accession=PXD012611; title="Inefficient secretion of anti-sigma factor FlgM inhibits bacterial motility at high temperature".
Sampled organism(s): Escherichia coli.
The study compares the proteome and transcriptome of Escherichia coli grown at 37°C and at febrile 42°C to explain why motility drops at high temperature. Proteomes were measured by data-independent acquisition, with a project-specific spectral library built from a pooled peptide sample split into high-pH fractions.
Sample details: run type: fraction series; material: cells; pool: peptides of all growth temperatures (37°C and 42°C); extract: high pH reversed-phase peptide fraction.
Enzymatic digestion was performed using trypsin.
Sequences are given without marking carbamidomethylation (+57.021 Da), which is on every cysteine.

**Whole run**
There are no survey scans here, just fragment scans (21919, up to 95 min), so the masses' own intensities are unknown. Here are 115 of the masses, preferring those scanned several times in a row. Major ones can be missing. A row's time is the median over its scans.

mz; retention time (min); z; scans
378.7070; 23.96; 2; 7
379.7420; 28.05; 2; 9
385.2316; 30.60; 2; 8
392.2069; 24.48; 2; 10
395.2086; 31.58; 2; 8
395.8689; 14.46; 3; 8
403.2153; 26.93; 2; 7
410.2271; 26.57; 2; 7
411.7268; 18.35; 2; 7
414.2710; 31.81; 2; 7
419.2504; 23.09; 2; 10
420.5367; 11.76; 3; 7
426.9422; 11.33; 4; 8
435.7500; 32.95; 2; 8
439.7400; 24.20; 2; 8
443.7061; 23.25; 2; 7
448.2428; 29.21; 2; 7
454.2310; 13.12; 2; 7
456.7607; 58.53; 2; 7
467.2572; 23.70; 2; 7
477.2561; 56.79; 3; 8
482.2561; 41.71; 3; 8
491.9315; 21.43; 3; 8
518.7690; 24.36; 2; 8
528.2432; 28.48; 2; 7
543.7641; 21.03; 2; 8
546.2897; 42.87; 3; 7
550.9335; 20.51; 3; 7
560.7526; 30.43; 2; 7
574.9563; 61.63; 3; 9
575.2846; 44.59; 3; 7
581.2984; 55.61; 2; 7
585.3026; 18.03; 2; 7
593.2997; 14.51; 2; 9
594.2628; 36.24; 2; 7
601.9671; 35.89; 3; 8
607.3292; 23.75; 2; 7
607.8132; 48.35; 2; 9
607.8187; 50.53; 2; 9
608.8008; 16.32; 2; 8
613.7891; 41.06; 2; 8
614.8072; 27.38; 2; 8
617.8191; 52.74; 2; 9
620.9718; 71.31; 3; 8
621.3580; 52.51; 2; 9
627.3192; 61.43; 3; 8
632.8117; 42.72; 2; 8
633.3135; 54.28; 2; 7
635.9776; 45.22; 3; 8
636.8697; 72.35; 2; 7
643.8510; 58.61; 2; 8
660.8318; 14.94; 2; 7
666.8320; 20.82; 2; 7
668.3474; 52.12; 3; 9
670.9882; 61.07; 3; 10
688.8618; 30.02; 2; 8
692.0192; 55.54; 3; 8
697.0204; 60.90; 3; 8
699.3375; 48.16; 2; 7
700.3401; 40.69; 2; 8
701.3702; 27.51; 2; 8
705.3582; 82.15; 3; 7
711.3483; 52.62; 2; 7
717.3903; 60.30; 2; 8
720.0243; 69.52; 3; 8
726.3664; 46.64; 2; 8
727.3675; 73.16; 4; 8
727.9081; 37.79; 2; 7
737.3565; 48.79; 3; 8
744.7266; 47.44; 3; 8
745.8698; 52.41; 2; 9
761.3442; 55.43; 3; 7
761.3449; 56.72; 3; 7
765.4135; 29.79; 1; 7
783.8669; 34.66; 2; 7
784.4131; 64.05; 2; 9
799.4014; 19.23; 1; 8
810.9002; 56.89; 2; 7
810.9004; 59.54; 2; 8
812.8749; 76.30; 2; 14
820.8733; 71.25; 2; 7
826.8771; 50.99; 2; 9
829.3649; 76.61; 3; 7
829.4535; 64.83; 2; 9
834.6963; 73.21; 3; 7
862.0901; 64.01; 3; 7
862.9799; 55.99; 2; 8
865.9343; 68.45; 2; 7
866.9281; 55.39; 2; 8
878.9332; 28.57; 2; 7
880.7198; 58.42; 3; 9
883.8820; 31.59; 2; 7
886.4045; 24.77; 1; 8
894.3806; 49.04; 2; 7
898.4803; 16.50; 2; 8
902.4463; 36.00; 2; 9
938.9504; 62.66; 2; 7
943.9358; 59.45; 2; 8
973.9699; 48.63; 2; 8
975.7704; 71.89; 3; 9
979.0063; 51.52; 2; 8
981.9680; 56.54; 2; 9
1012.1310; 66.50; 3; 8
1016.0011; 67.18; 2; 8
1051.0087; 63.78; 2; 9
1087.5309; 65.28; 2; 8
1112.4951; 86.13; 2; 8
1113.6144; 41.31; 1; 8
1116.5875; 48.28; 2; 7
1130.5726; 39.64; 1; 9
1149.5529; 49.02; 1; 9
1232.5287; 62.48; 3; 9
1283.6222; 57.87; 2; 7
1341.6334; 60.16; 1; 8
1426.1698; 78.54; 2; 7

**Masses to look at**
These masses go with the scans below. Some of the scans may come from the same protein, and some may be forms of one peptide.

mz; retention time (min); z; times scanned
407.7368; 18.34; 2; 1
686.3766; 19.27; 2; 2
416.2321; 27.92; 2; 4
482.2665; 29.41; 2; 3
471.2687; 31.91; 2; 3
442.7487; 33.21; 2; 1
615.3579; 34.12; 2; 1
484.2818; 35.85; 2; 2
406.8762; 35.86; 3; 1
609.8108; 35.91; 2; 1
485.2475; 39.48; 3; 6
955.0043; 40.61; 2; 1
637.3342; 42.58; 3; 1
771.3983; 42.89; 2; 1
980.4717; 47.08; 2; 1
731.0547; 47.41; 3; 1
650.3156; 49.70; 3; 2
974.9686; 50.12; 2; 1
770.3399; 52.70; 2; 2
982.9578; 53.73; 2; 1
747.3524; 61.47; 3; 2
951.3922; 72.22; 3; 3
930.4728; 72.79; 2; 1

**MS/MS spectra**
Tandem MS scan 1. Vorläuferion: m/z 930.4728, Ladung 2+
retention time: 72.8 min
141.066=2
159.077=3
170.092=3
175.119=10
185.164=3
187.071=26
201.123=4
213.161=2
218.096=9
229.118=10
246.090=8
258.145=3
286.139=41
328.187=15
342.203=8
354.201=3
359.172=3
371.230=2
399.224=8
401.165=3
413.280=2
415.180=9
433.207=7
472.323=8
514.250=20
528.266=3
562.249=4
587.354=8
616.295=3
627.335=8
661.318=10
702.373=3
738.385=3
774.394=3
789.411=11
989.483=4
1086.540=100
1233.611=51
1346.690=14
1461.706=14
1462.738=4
Assignments:
a2	159.08
y1	175.12
internal-VI-CO	185.16
b2	187.07
internal-EV-CO	201.12
internal-VI	213.16
internal-EV	229.12
a3	258.15
b3	286.14
internal-VID	328.19
internal-EVI	342.20
a4	371.23
b4	399.22
internal-DDIA	415.18
y4	472.32
b5	514.25
y5	587.35
b6	627.34
y6	702.37
b7	774.39
y7	789.41
y9	989.48
y10	1086.54
y11	1233.61
y12	1346.69
y13	1461.71
Peptide candidates:
1) GEVIDIFPAESDDIALR, probability 99%

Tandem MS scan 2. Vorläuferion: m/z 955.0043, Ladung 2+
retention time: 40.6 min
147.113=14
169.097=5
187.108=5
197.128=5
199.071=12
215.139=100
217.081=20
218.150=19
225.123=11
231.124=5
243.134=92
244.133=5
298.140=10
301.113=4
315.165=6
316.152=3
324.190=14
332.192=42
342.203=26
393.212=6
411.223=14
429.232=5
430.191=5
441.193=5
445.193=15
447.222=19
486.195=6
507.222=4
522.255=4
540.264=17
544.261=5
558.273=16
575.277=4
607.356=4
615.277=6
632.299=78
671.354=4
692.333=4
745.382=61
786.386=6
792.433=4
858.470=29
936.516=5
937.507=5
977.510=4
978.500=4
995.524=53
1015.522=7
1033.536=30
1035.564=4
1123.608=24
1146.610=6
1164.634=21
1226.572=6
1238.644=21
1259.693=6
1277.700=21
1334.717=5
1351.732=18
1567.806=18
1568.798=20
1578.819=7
Assignments:
y1	147.11
internal-VS-H2O	169.10
internal-VS	187.11
internal-SE-H2O	199.07
a2	215.14
internal-SE	217.08
y2	218.15
b2-H2O	225.12
b2	243.13
internal-VSE-H2O	298.14
internal-GQD	301.11
y3-NH3	315.17
internal-VSE	316.15
b3-H2O	324.19
y3	332.19
b3	342.20
b4-H2O	411.22
b4	429.23
y4-NH3	430.19
internal-SELD	445.19
y4	447.22
b5-H2O	540.26
b5	558.27
y5	575.28
y6-NH3	615.28
y6	632.30
b6	671.35
y7	745.38
b7	786.39
y8	858.47
y9-H2O	977.51
y9-NH3	978.50
y9	995.52
b9-H2O	1033.54
y10	1123.61
b10-H2O	1146.61
b10	1164.63
y11	1238.64
b11-H2O	1259.69
b11	1277.70
b12	1334.72
y12	1351.73
y14	1567.81
y14 isotope	1568.80
Peptide candidates:
1) EIVSELDKHIIGQDNAK, probability 99%

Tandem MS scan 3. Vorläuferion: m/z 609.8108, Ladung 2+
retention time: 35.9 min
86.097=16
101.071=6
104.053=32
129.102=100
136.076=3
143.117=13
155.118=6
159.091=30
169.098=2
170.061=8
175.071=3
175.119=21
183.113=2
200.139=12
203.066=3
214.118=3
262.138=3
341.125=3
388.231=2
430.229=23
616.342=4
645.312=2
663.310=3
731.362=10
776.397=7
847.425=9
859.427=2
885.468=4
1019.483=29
Assignments:
imm L/I	86.10
imm M	104.05
y1	175.12
b2-NH3	183.11
b2	200.14
y5	663.31
y6	776.40
y9	1019.48
Peptide candidates:
1) AKGDALEMLDR, probability 99%

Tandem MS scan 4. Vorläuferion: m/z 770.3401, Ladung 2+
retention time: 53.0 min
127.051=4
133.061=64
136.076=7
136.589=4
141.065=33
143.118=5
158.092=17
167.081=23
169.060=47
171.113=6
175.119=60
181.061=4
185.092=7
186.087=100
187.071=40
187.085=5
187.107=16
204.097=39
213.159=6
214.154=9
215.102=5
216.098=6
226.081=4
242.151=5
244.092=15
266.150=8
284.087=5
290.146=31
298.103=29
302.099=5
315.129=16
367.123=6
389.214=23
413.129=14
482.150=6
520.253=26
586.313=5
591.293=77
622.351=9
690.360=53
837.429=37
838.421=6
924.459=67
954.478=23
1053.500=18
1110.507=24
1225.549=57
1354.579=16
Assignments:
internal-VA-CO	143.12
a2	158.09
b2-NH3	169.06
internal-VA	171.11
y1	175.12
b2	186.09
internal-GE	187.07
internal-VD-CO	187.11
internal-VD	215.10
internal-NE-CO	216.10
internal-NE-H2O	226.08
internal-NE	244.09
internal-EN(deam)G-H2O	284.09
y2	290.15
b3-NH3	298.10
internal-EN(deam)G	302.10
b3	315.13
y3	389.21
b4-NH3	413.13
y4	520.25
y5	591.29
y6	690.36
y7	837.43
y8	924.46
y9	1053.50
y11	1225.55
Peptide candidates:
1) ANEN(deam)GESFVAMVDR, probability 25%

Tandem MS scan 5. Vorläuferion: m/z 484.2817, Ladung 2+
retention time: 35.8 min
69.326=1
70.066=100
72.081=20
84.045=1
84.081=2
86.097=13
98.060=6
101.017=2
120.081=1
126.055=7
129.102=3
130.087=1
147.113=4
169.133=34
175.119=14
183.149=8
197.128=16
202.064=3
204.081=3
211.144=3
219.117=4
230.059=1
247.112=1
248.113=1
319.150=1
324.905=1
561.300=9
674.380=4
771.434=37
Assignments:
imm P	70.07
imm V	72.08
imm L/I	86.10
a2	169.13
y1	175.12
internal-PI-CO	183.15
b2	197.13
internal-PI	211.14
y5	561.30
y6	674.38
y7	771.43
Peptide candidates:
1) VPPIGITDR, probability 99%

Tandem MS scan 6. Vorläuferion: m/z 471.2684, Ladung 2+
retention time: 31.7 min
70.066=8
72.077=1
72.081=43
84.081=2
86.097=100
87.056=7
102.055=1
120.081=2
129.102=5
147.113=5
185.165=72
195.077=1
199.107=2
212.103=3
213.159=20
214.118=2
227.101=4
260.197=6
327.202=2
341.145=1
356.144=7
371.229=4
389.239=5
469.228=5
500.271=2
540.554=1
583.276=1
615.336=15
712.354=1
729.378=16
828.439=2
Assignments:
imm P	70.07
imm V	72.08
imm K-NH3	84.08
imm L/I	86.10
imm N	87.06
imm E	102.06
y1-H2O	129.10
y1	147.11
a2	185.17
internal-PE-CO	199.11
internal-NP	212.10
b2	213.16
internal-VN	214.12
internal-PE	227.10
y2	260.20
b3	327.20
internal-NPE	341.15
internal-PEE	356.14
y3-H2O	371.23
y3	389.24
internal-PEEL	469.23
y4-H2O	500.27
y5	615.34
y6-NH3	712.35
y6	729.38
y7	828.44
Peptide candidates:
1) LVNPEELK, probability 99%

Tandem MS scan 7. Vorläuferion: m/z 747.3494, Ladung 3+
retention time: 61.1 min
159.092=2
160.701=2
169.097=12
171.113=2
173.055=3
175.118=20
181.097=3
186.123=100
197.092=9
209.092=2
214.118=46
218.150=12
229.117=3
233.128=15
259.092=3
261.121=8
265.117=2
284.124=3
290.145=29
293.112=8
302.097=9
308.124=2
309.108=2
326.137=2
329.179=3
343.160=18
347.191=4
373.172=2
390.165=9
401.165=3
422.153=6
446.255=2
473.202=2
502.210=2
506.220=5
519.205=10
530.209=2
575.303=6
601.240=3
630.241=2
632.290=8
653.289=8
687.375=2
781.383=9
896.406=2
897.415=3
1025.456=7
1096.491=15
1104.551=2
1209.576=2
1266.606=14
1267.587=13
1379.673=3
Assignments:
internal-LG	171.11
y1	175.12
a2	186.12
b2-NH3	197.09
b2	214.12
internal-VE	229.12
internal-PY-CO	233.13
internal-EE	259.09
internal-PY	261.12
internal-YE-CO	265.12
y2	290.15
internal-YE	293.11
b3-NH3	326.14
b3	343.16
internal-EDK	373.17
internal-EPY	390.17
internal-YEE	422.15
y4	506.22
internal-EPYE	519.21
internal-PYEEL	632.29
y5	653.29
y6	781.38
y7	896.41
y8	1025.46
y9	1096.49
y10	1209.58
y11	1266.61
y12	1379.67
Peptide candidates:
1) NVEPYEELGLAEDKFTDDR, probability 99%

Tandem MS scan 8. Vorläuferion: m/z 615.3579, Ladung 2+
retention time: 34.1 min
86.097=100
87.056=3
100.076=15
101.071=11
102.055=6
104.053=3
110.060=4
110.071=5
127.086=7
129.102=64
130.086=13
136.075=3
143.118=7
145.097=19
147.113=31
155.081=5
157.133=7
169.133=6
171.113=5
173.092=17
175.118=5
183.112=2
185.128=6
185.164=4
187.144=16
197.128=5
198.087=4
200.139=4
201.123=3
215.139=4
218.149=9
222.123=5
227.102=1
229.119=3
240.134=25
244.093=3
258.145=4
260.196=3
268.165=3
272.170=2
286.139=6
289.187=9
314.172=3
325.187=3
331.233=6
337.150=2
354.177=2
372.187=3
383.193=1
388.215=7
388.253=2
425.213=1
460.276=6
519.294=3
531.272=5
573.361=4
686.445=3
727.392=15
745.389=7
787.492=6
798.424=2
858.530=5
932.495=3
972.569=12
Assignments:
imm L/I	86.10
imm N	87.06
a1	102.06
y1-H2O	129.10
y1-NH3	130.09
internal-AT-CO	145.10
y1	147.11
internal-AT-H2O	155.08
internal-AT	173.09
internal-TL-CO	187.14
internal-TL-H2O	197.13
internal-TL	215.14
b2-H2O	240.13
b2	258.15
y2	260.20
y3	331.23
b3-H2O	354.18
b3	372.19
b4-H2O	425.21
y4	460.28
y5	573.36
y6	686.45
y7	787.49
y8	858.53
y9	972.57
Peptide candidates:
1) EKNATLIEAIK, probability 99%
Further peaks fit a co-eluting peptide: LAESEASNDQAPVQMPR (3+, m/z 614.96): y1 175.12, b2 185.13, y2 272.17, b3 314.17, y4 531.27, y6 727.39, y7 798.42

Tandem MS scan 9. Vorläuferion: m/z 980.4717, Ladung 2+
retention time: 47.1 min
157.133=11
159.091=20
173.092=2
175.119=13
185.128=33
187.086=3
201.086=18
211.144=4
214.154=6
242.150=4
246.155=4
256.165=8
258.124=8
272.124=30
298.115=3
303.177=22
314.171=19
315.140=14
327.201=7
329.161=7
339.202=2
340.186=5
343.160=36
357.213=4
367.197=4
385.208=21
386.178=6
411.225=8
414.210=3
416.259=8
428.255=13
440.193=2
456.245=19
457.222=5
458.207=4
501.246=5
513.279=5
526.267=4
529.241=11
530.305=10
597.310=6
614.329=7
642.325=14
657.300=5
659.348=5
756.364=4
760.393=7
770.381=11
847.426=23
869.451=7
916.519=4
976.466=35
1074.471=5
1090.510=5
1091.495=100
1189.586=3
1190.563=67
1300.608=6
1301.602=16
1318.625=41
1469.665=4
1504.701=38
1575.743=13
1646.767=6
Assignments:
a2	157.13
imm W	159.09
internal-AE-CO	173.09
y1	175.12
b2	185.13
internal-AE	201.09
internal-IGA	242.15
y2	246.16
internal-AW	258.12
internal-AEA	272.12
y3	303.18
b3	314.17
internal-AAW	329.16
internal-QVN(deam)	343.16
a4	357.21
b4-H2O	367.20
b4	385.21
y4	416.26
b5	456.25
internal-AAWQ	457.22
y5-NH3	513.28
internal-WQVN(deam)	529.24
y5	530.31
a6	614.33
b6	642.33
y6	659.35
y7	760.39
b7	770.38
y8	847.43
b8	869.45
y9	976.47
y10-NH3	1074.47
y10	1091.50
y11	1190.56
y12-H2O	1300.61
b12	1301.60
y12	1318.63
y13	1504.70
y14	1575.74
y15	1646.77
Peptide candidates:
1) IAEAAWQVN(deam)ESTENIGAR, probability 99%

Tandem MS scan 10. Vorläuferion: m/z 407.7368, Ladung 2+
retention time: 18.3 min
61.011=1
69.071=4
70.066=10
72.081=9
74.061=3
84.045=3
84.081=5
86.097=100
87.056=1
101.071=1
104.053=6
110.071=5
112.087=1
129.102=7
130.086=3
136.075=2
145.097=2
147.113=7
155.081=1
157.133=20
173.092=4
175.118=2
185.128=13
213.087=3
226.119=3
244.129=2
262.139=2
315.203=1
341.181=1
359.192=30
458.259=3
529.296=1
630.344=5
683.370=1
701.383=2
Assignments:
imm P	70.07
imm V	72.08
imm T	74.06
imm K-NH3	84.08
imm L/I	86.10
y1-H2O	129.10
y1-NH3	130.09
internal-AT-CO	145.10
y1	147.11
internal-AT-H2O	155.08
a2	157.13
internal-AT	173.09
b2	185.13
internal-PD	213.09
y2-H2O	244.13
y2	262.14
y3-H2O	341.18
y3	359.19
y4	458.26
y5	529.30
y6	630.34
y7-H2O	683.37
y7	701.38
Peptide candidates:
1) IATAVPDK, probability 99%

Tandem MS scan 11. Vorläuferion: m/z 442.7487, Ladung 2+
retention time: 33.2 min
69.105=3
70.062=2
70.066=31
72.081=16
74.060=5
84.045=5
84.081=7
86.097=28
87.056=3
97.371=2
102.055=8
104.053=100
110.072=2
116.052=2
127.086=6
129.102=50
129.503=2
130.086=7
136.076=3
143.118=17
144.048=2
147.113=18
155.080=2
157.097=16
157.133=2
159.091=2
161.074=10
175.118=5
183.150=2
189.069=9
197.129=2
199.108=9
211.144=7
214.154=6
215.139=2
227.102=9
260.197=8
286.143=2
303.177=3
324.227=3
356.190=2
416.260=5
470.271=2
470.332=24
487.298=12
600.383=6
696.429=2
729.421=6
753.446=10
Assignments:
imm P	70.07
imm E-H2O	84.05
imm K-NH3	84.08
imm L/I	86.10
imm E	102.06
imm M	104.05
internal-GP-CO	127.09
y1-H2O	129.10
y1-NH3	130.09
y1	147.11
internal-GP	155.08
a2	161.07
internal-PI-CO	183.15
b2	189.07
internal-PE-CO	199.11
internal-PI	211.14
internal-PE	227.10
y2	260.20
internal-PII	324.23
y4	470.33
y6	696.43
y7	753.45
Peptide candidates:
1) MGPEPIIK, probability 99%
Further peaks fit a co-eluting peptide: GVELAIQR (2+, m/z 443.26): b2 157.10, y1 175.12, y2 303.18, y3 416.26, y4 487.30, y5 600.38, y6 729.42

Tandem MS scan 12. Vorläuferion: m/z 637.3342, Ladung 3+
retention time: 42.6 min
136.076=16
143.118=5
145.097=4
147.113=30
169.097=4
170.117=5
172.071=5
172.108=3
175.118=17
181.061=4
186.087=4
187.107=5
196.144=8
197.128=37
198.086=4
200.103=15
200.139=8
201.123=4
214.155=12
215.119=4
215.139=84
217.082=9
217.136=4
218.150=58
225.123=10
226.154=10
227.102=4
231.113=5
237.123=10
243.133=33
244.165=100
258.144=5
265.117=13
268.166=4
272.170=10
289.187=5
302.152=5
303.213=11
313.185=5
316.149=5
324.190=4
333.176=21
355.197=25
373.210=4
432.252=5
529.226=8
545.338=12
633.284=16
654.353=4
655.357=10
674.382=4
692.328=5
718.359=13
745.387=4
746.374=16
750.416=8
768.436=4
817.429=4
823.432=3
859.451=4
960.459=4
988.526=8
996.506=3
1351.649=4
Relative to scan 2, the neutral mass is about 0.99 Da heavier. Recurring here: scan 2's b2, y1 and y2. Shifted by that mass: that scan's y3 to 333.18, y6 to 633.28, y7 to 746.37, y8 to 859.45, y9 to 996.51.
Assignments:
y1	147.11
y2-H2O	200.14
y2-NH3	201.12
a2	215.14
y2	218.15
b2-H2O	225.12
b2	243.13
y3-NH3	316.15
b3-H2O	324.19
y3	333.18
y6	633.28
y7	746.37
y8	859.45
y9	996.51
Peptide candidates:
1) EIVSELDKHIIGQDN(deam)AK, probability 99%

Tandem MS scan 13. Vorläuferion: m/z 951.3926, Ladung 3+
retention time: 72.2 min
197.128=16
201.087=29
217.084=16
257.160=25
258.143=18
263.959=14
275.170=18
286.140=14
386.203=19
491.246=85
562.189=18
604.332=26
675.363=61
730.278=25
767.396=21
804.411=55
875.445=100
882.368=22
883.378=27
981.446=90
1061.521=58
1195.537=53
Assignments: -
Peptide candidates: no confident match

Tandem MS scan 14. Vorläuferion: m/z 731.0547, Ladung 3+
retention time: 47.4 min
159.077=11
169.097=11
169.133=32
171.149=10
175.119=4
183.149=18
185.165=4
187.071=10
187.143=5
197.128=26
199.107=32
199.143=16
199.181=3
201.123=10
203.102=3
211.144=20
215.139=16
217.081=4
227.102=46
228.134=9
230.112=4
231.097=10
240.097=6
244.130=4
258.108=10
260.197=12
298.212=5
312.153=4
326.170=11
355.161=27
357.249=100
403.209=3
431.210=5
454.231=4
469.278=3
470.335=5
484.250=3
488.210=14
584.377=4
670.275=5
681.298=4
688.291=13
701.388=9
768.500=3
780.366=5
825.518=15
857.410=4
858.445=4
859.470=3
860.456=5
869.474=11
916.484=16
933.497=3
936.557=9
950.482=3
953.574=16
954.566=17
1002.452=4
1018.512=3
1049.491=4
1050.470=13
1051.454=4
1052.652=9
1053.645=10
Assignments:
a2	169.13
b2	197.13
y2	260.20
b3	326.17
internal-PEQ	355.16
y3	357.25
b4	454.23
y4	470.34
y5	584.38
y7	768.50
y8	825.52
y15-H2O++	860.46
y15++	869.47
y16++	933.50
y9-NH3	936.56
y9	953.57
b8	1002.45
y10	1052.65
Peptide candidates:
1) VPEQYQQEHVQGAINIPLK, probability 99%

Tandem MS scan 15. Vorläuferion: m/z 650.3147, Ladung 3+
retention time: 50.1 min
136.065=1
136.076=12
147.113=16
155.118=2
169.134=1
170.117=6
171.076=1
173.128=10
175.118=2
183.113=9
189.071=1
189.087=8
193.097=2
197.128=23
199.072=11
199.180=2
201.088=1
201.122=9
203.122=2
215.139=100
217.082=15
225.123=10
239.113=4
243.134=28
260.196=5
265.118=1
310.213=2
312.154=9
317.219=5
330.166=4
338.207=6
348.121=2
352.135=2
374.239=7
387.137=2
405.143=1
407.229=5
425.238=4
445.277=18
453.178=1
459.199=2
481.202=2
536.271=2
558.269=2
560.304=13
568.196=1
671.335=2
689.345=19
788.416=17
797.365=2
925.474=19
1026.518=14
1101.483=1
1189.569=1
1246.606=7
Assignments:
imm Y	136.08
y1	147.11
internal-LS-CO	173.13
internal-LS-H2O	183.11
internal-MG	189.07
internal-SE-CO	189.09
internal-SE-H2O	199.07
internal-LS	201.12
a2	215.14
internal-SE	217.08
b2-H2O	225.12
internal-TH	239.11
b2	243.13
y2	260.20
internal-YT	265.12
internal-LSE-H2O	312.15
y3	317.22
internal-LSE	330.17
b3-H2O	338.21
internal-SEM	348.12
internal-MGY	352.14
y4	374.24
internal-SEMG	405.14
b4-H2O	425.24
y5	445.28
internal-MGYT	453.18
internal-GYTH	459.20
internal-HVEN(deam)	481.20
y6	560.30
y7-H2O	671.34
y7	689.35
y8	788.42
y15++	797.37
y9	925.47
y10	1026.52
y12	1246.61
Peptide candidates:
1) EILSEMGYTHVEN(deam)AGGLK, probability 99%

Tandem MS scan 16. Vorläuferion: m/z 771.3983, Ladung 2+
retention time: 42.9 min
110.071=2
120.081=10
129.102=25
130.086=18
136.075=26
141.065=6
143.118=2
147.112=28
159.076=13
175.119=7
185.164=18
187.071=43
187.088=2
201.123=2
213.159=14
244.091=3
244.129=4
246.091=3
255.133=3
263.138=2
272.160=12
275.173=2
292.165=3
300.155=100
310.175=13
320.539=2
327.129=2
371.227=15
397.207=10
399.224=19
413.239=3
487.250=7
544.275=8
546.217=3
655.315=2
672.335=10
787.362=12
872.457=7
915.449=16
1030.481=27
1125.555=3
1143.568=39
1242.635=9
Assignments:
imm F	120.08
y1-H2O	129.10
y1-NH3	130.09
imm Y	136.08
y1	147.11
a2	159.08
internal-LV-CO	185.16
b2	187.07
internal-LV	213.16
internal-DQ	244.09
internal-DK	244.13
a3	272.16
y2-H2O	292.17
b3	300.16
y2	310.18
a4	371.23
y3	397.21
b4	399.22
y4	544.28
y5	672.34
y6	787.36
y7	915.45
y8	1030.48
y9-H2O	1125.56
y9	1143.57
y10	1242.64
Peptide candidates:
1) GELVLDKDQFSYK, probability 99%

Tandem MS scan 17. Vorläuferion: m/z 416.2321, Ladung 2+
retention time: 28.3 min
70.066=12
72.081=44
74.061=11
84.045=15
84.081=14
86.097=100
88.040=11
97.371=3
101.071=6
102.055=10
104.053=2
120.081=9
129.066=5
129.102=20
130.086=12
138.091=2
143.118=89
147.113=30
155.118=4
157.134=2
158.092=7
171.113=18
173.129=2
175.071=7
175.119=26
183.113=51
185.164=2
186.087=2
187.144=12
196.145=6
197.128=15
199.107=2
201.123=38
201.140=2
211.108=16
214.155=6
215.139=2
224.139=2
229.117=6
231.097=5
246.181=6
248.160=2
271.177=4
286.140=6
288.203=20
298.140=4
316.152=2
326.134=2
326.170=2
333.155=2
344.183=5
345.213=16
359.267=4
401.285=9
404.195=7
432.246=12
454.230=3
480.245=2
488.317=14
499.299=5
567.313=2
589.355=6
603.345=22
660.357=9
Assignments:
imm V	72.08
imm E-H2O	84.05
imm L/I	86.10
imm D	88.04
a1	102.06
y1-NH3	158.09
y1	175.12
a2	201.12
b2-H2O	211.11
b2	229.12
y2-NH3	271.18
y2	288.20
a3	316.15
b3-H2O	326.13
y3	401.29
y4	488.32
y5	603.35
Peptide candidates:
1) EVDSIIR, probability 99%

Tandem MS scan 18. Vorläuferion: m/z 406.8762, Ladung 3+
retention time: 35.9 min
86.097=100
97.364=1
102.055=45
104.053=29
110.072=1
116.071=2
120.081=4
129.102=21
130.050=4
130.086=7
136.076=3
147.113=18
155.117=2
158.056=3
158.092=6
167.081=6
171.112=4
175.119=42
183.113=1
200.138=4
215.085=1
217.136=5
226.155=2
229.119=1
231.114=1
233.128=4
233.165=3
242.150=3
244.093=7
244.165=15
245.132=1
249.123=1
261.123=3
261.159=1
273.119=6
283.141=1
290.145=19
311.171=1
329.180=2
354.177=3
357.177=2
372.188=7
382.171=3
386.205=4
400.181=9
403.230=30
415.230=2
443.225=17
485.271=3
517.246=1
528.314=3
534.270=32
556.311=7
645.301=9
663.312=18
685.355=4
Same neutral mass as scan 3, in a different charge state and at about the same time. Shared peaks include that scan's b2, y1 and y5.
Assignments:
imm L/I	86.10
imm E	102.06
imm M	104.05
b3-H2O++	120.08
y1-NH3	158.09
y1	175.12
b2-NH3	183.11
b2	200.14
internal-ML-CO	217.14
internal-LD	229.12
internal-GDA	244.09
internal-ML	245.13
y2-NH3	273.12
y2	290.15
b4-H2O	354.18
internal-GDAL	357.18
b4	372.19
y3-NH3	386.21
b8-NH3++	400.18
y3	403.23
a5	415.23
b5	443.23
y4-NH3	517.25
a6	528.31
y4	534.27
b6	556.31
y5-H2O	645.30
y5	663.31
b7	685.36
Peptide candidates:
1) AKGDALEMLDR, probability 99%

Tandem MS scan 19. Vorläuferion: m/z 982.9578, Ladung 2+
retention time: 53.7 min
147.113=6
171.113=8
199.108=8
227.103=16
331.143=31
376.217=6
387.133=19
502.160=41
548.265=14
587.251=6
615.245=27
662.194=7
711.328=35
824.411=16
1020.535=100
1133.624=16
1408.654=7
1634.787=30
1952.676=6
Assignments:
y1	147.11
b2	171.11
internal-PE-CO	199.11
internal-PE	227.10
b3	331.14
y3	376.22
internal-CPE	387.13
internal-PECD	502.16
y5	548.27
internal-PECDI	615.25
y6	711.33
y7	824.41
y9	1020.54
y10	1133.62
y12	1408.65
y14	1634.79
Peptide candidates:
1) VACPECDIPVIYGDTQK, probability 99%

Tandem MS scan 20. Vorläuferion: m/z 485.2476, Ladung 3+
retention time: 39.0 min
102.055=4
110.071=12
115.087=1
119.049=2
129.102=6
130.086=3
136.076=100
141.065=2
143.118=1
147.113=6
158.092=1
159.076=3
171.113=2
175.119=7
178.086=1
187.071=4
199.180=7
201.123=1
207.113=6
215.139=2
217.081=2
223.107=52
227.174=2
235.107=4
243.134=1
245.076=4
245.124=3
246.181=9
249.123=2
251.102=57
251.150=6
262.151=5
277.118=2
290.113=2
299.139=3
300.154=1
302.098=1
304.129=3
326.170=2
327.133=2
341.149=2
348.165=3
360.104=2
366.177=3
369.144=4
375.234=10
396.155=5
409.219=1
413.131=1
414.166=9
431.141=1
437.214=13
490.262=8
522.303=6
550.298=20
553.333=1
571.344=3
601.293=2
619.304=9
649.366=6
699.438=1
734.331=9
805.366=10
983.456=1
Assignments:
imm E	102.06
imm H	110.07
y1-NH3	158.09
y1	175.12
y2-NH3	245.12
b2	251.15
y2	262.15
internal-LDA	300.15
b3-H2O	348.17
internal-DED	360.10
b3	366.18
y3	375.23
a4	409.22
internal-ADED	431.14
b4	437.21
y4	490.26
a5	522.30
b5	550.30
y5-H2O	601.29
y5	619.30
b6	649.37
y6	734.33
y7	805.37
Peptide candidates:
1) HLDALVADEDLSR, probability 99%

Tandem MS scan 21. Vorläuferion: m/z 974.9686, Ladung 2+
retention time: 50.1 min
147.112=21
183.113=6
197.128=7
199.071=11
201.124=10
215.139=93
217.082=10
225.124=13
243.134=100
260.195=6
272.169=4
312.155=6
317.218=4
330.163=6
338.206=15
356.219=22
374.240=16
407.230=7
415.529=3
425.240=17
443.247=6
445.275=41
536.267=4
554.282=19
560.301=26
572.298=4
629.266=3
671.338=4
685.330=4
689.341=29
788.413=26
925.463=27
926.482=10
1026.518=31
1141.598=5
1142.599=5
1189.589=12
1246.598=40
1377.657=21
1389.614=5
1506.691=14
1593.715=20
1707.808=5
Same neutral mass as scan 15, at another charge and at about the same time. Recurring here: scan 15's y4, y5, y6, y7, y8, y9, y10 and y12.
Assignments:
y1	147.11
internal-LS-H2O	183.11
internal-SE-H2O	199.07
internal-LS	201.12
a2	215.14
internal-SE	217.08
b2-H2O	225.12
b2	243.13
y2	260.20
internal-LSE-H2O	312.16
y3	317.22
internal-LSE	330.16
b3-H2O	338.21
b3	356.22
y4	374.24
b4-H2O	425.24
b4	443.25
y5	445.28
b5-H2O	554.28
y6	560.30
b5	572.30
y7-H2O	671.34
b6-H2O	685.33
y7	689.34
y8	788.41
y9	925.46
y10	1026.52
y11	1189.59
y12	1246.60
y13	1377.66
b12	1389.61
y14	1506.69
y15	1593.72
Peptide candidates:
1) EILSEMGYTHVEN(deam)AGGLK, probability 99%

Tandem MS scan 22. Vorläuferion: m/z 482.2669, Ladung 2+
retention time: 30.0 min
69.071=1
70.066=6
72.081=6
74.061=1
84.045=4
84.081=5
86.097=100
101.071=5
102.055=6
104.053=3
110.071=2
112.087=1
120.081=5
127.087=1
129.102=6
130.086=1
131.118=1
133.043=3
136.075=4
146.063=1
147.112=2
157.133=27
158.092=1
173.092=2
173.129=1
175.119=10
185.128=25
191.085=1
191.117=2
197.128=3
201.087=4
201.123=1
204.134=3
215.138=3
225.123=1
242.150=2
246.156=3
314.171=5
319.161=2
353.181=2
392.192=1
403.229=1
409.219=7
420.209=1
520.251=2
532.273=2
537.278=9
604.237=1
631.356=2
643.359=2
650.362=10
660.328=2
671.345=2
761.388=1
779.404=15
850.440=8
Assignments:
imm E-H2O	84.05
imm L/I	86.10
imm Q	101.07
imm E	102.06
imm R-NH3	112.09
imm Y	136.08
a2	157.13
y1-NH3	158.09
internal-AE-CO	173.09
y1	175.12
b2	185.13
internal-AE	201.09
internal-LQ	242.15
y2	246.16
b3	314.17
y3-NH3	392.19
y3	409.22
y4-NH3	520.25
y4	537.28
y5	650.36
y6-H2O	761.39
y6	779.40
y7	850.44
Peptide candidates:
1) LAELQYAR, probability 99%

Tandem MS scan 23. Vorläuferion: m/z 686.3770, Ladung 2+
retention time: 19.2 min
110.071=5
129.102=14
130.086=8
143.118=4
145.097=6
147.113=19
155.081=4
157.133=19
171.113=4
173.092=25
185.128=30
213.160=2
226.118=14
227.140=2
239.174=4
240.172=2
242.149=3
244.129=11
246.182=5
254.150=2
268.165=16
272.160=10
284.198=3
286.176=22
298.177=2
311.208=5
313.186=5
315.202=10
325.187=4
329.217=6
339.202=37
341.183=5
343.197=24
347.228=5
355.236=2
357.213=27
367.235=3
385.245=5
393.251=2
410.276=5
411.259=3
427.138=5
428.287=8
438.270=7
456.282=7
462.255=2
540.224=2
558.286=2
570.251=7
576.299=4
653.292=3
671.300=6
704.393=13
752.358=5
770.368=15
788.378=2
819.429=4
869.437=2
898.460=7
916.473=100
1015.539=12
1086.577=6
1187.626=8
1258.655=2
Compared with scan 10, the neutral mass is about 557.28 Da heavier. Recurring here: scan 10's b2 and y1. Moved by the same mass: scan 10's y3 to 916.47 (y8 here), y4 to 1015.54 (y9 here), y5 to 1086.58 (y10 here), y6 to 1187.63 (y11 here), y7 to 1258.66 (y12 here).
Assignments:
y1-H2O	129.10
y1-NH3	130.09
internal-AV-CO	143.12
internal-AT-CO	145.10
y1	147.11
internal-AT-H2O	155.08
a2	157.13
internal-AV	171.11
internal-AT	173.09
b2	185.13
internal-DK	244.13
y2	246.18
internal-TAV-H2O	254.15
b3-H2O	268.17
internal-TAV	272.16
b3	286.18
y3-H2O	329.22
b4-H2O	339.20
internal-PDK	341.18
internal-ATAV	343.20
y3	347.23
b4	357.21
a5	428.29
b5-H2O	438.27
b5	456.28
y4	462.26
y5-H2O	558.29
internal-PDKND	570.25
y5	576.30
internal-PDKNDT	671.30
y6	704.39
y8-H2O	898.46
y8	916.47
y9	1015.54
y10	1086.58
y11	1187.63
y12	1258.66
Peptide candidates:
1) IATAVPDKNDTVK, probability 99%

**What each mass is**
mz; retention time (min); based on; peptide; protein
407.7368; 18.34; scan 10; IATAVPDK; pspE
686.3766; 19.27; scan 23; IATAVPDKNDTVK; pspE
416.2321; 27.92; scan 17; EVDSIIR; hslU
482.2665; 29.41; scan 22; LAELQYAR; uvrB
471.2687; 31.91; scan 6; LVNPEELK; hslU
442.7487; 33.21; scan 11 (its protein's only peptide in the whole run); MGPEPIIK; frdC (rests on one peptide)
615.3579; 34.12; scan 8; EKNATLIEAIK; ytfJ
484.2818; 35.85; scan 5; VPPIGITDR; ytfJ
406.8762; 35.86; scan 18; AKGDALEMLDR; nlpE
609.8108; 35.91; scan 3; AKGDALEMLDR; nlpE
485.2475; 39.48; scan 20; HLDALVADEDLSR; hslU
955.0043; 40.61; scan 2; EIVSELDKHIIGQDNAK; hslU
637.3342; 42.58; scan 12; EIVSELDKHIIGQDN(deam)AK; hslU
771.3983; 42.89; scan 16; GELVLDKDQFSYK; ytfJ
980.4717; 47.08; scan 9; IAEAAWQVN(deam)ESTENIGAR; hslU
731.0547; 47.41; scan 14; VPEQYQQEHVQGAINIPLK; pspE
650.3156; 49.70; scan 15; EILSEMGYTHVEN(deam)AGGLK; pspE
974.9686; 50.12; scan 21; EILSEMGYTHVEN(deam)AGGLK; pspE
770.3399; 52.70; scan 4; ANEN(deam)GESFVAMVDR (only a guess); cysS, if the peptide is right
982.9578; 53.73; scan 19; VACPECDIPVIYGDTQK; mrcA
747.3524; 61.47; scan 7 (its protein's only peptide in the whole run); NVEPYEELGLAEDKFTDDR; arsC (rests on one peptide)
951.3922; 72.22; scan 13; no label; -
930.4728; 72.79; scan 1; GEVIDIFPAESDDIALR; uvrB

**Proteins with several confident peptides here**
- Scans 1 and 22: 2 peptides of UvrABC system protein B (uvrB, P0A8F9). These scans cover residues 176-183 and 197-213 of its 673 residues.
- Scans 2, 6, 9, 12, 17 and 20: 5 peptides of ATP-dependent protease ATPase subunit HslU (hslU, P0A6H6). These scans cover residues 8-24, 95-101, 233-240, 376-393 and 428-440 of its 443 residues.
- Scans 5, 8 and 16: 3 peptides of Uncharacterized protein YtfJ (ytfJ, P39187). These scans cover residues 29-50 and 75-85 of its 184 residues.
- Scans 10, 14, 15, 21 and 23: 4 peptides of Thiosulfate sulfurtransferase PspE (pspE, P23857). These scans cover residues 28-46, 52-64 and 78-95 of its 104 residues.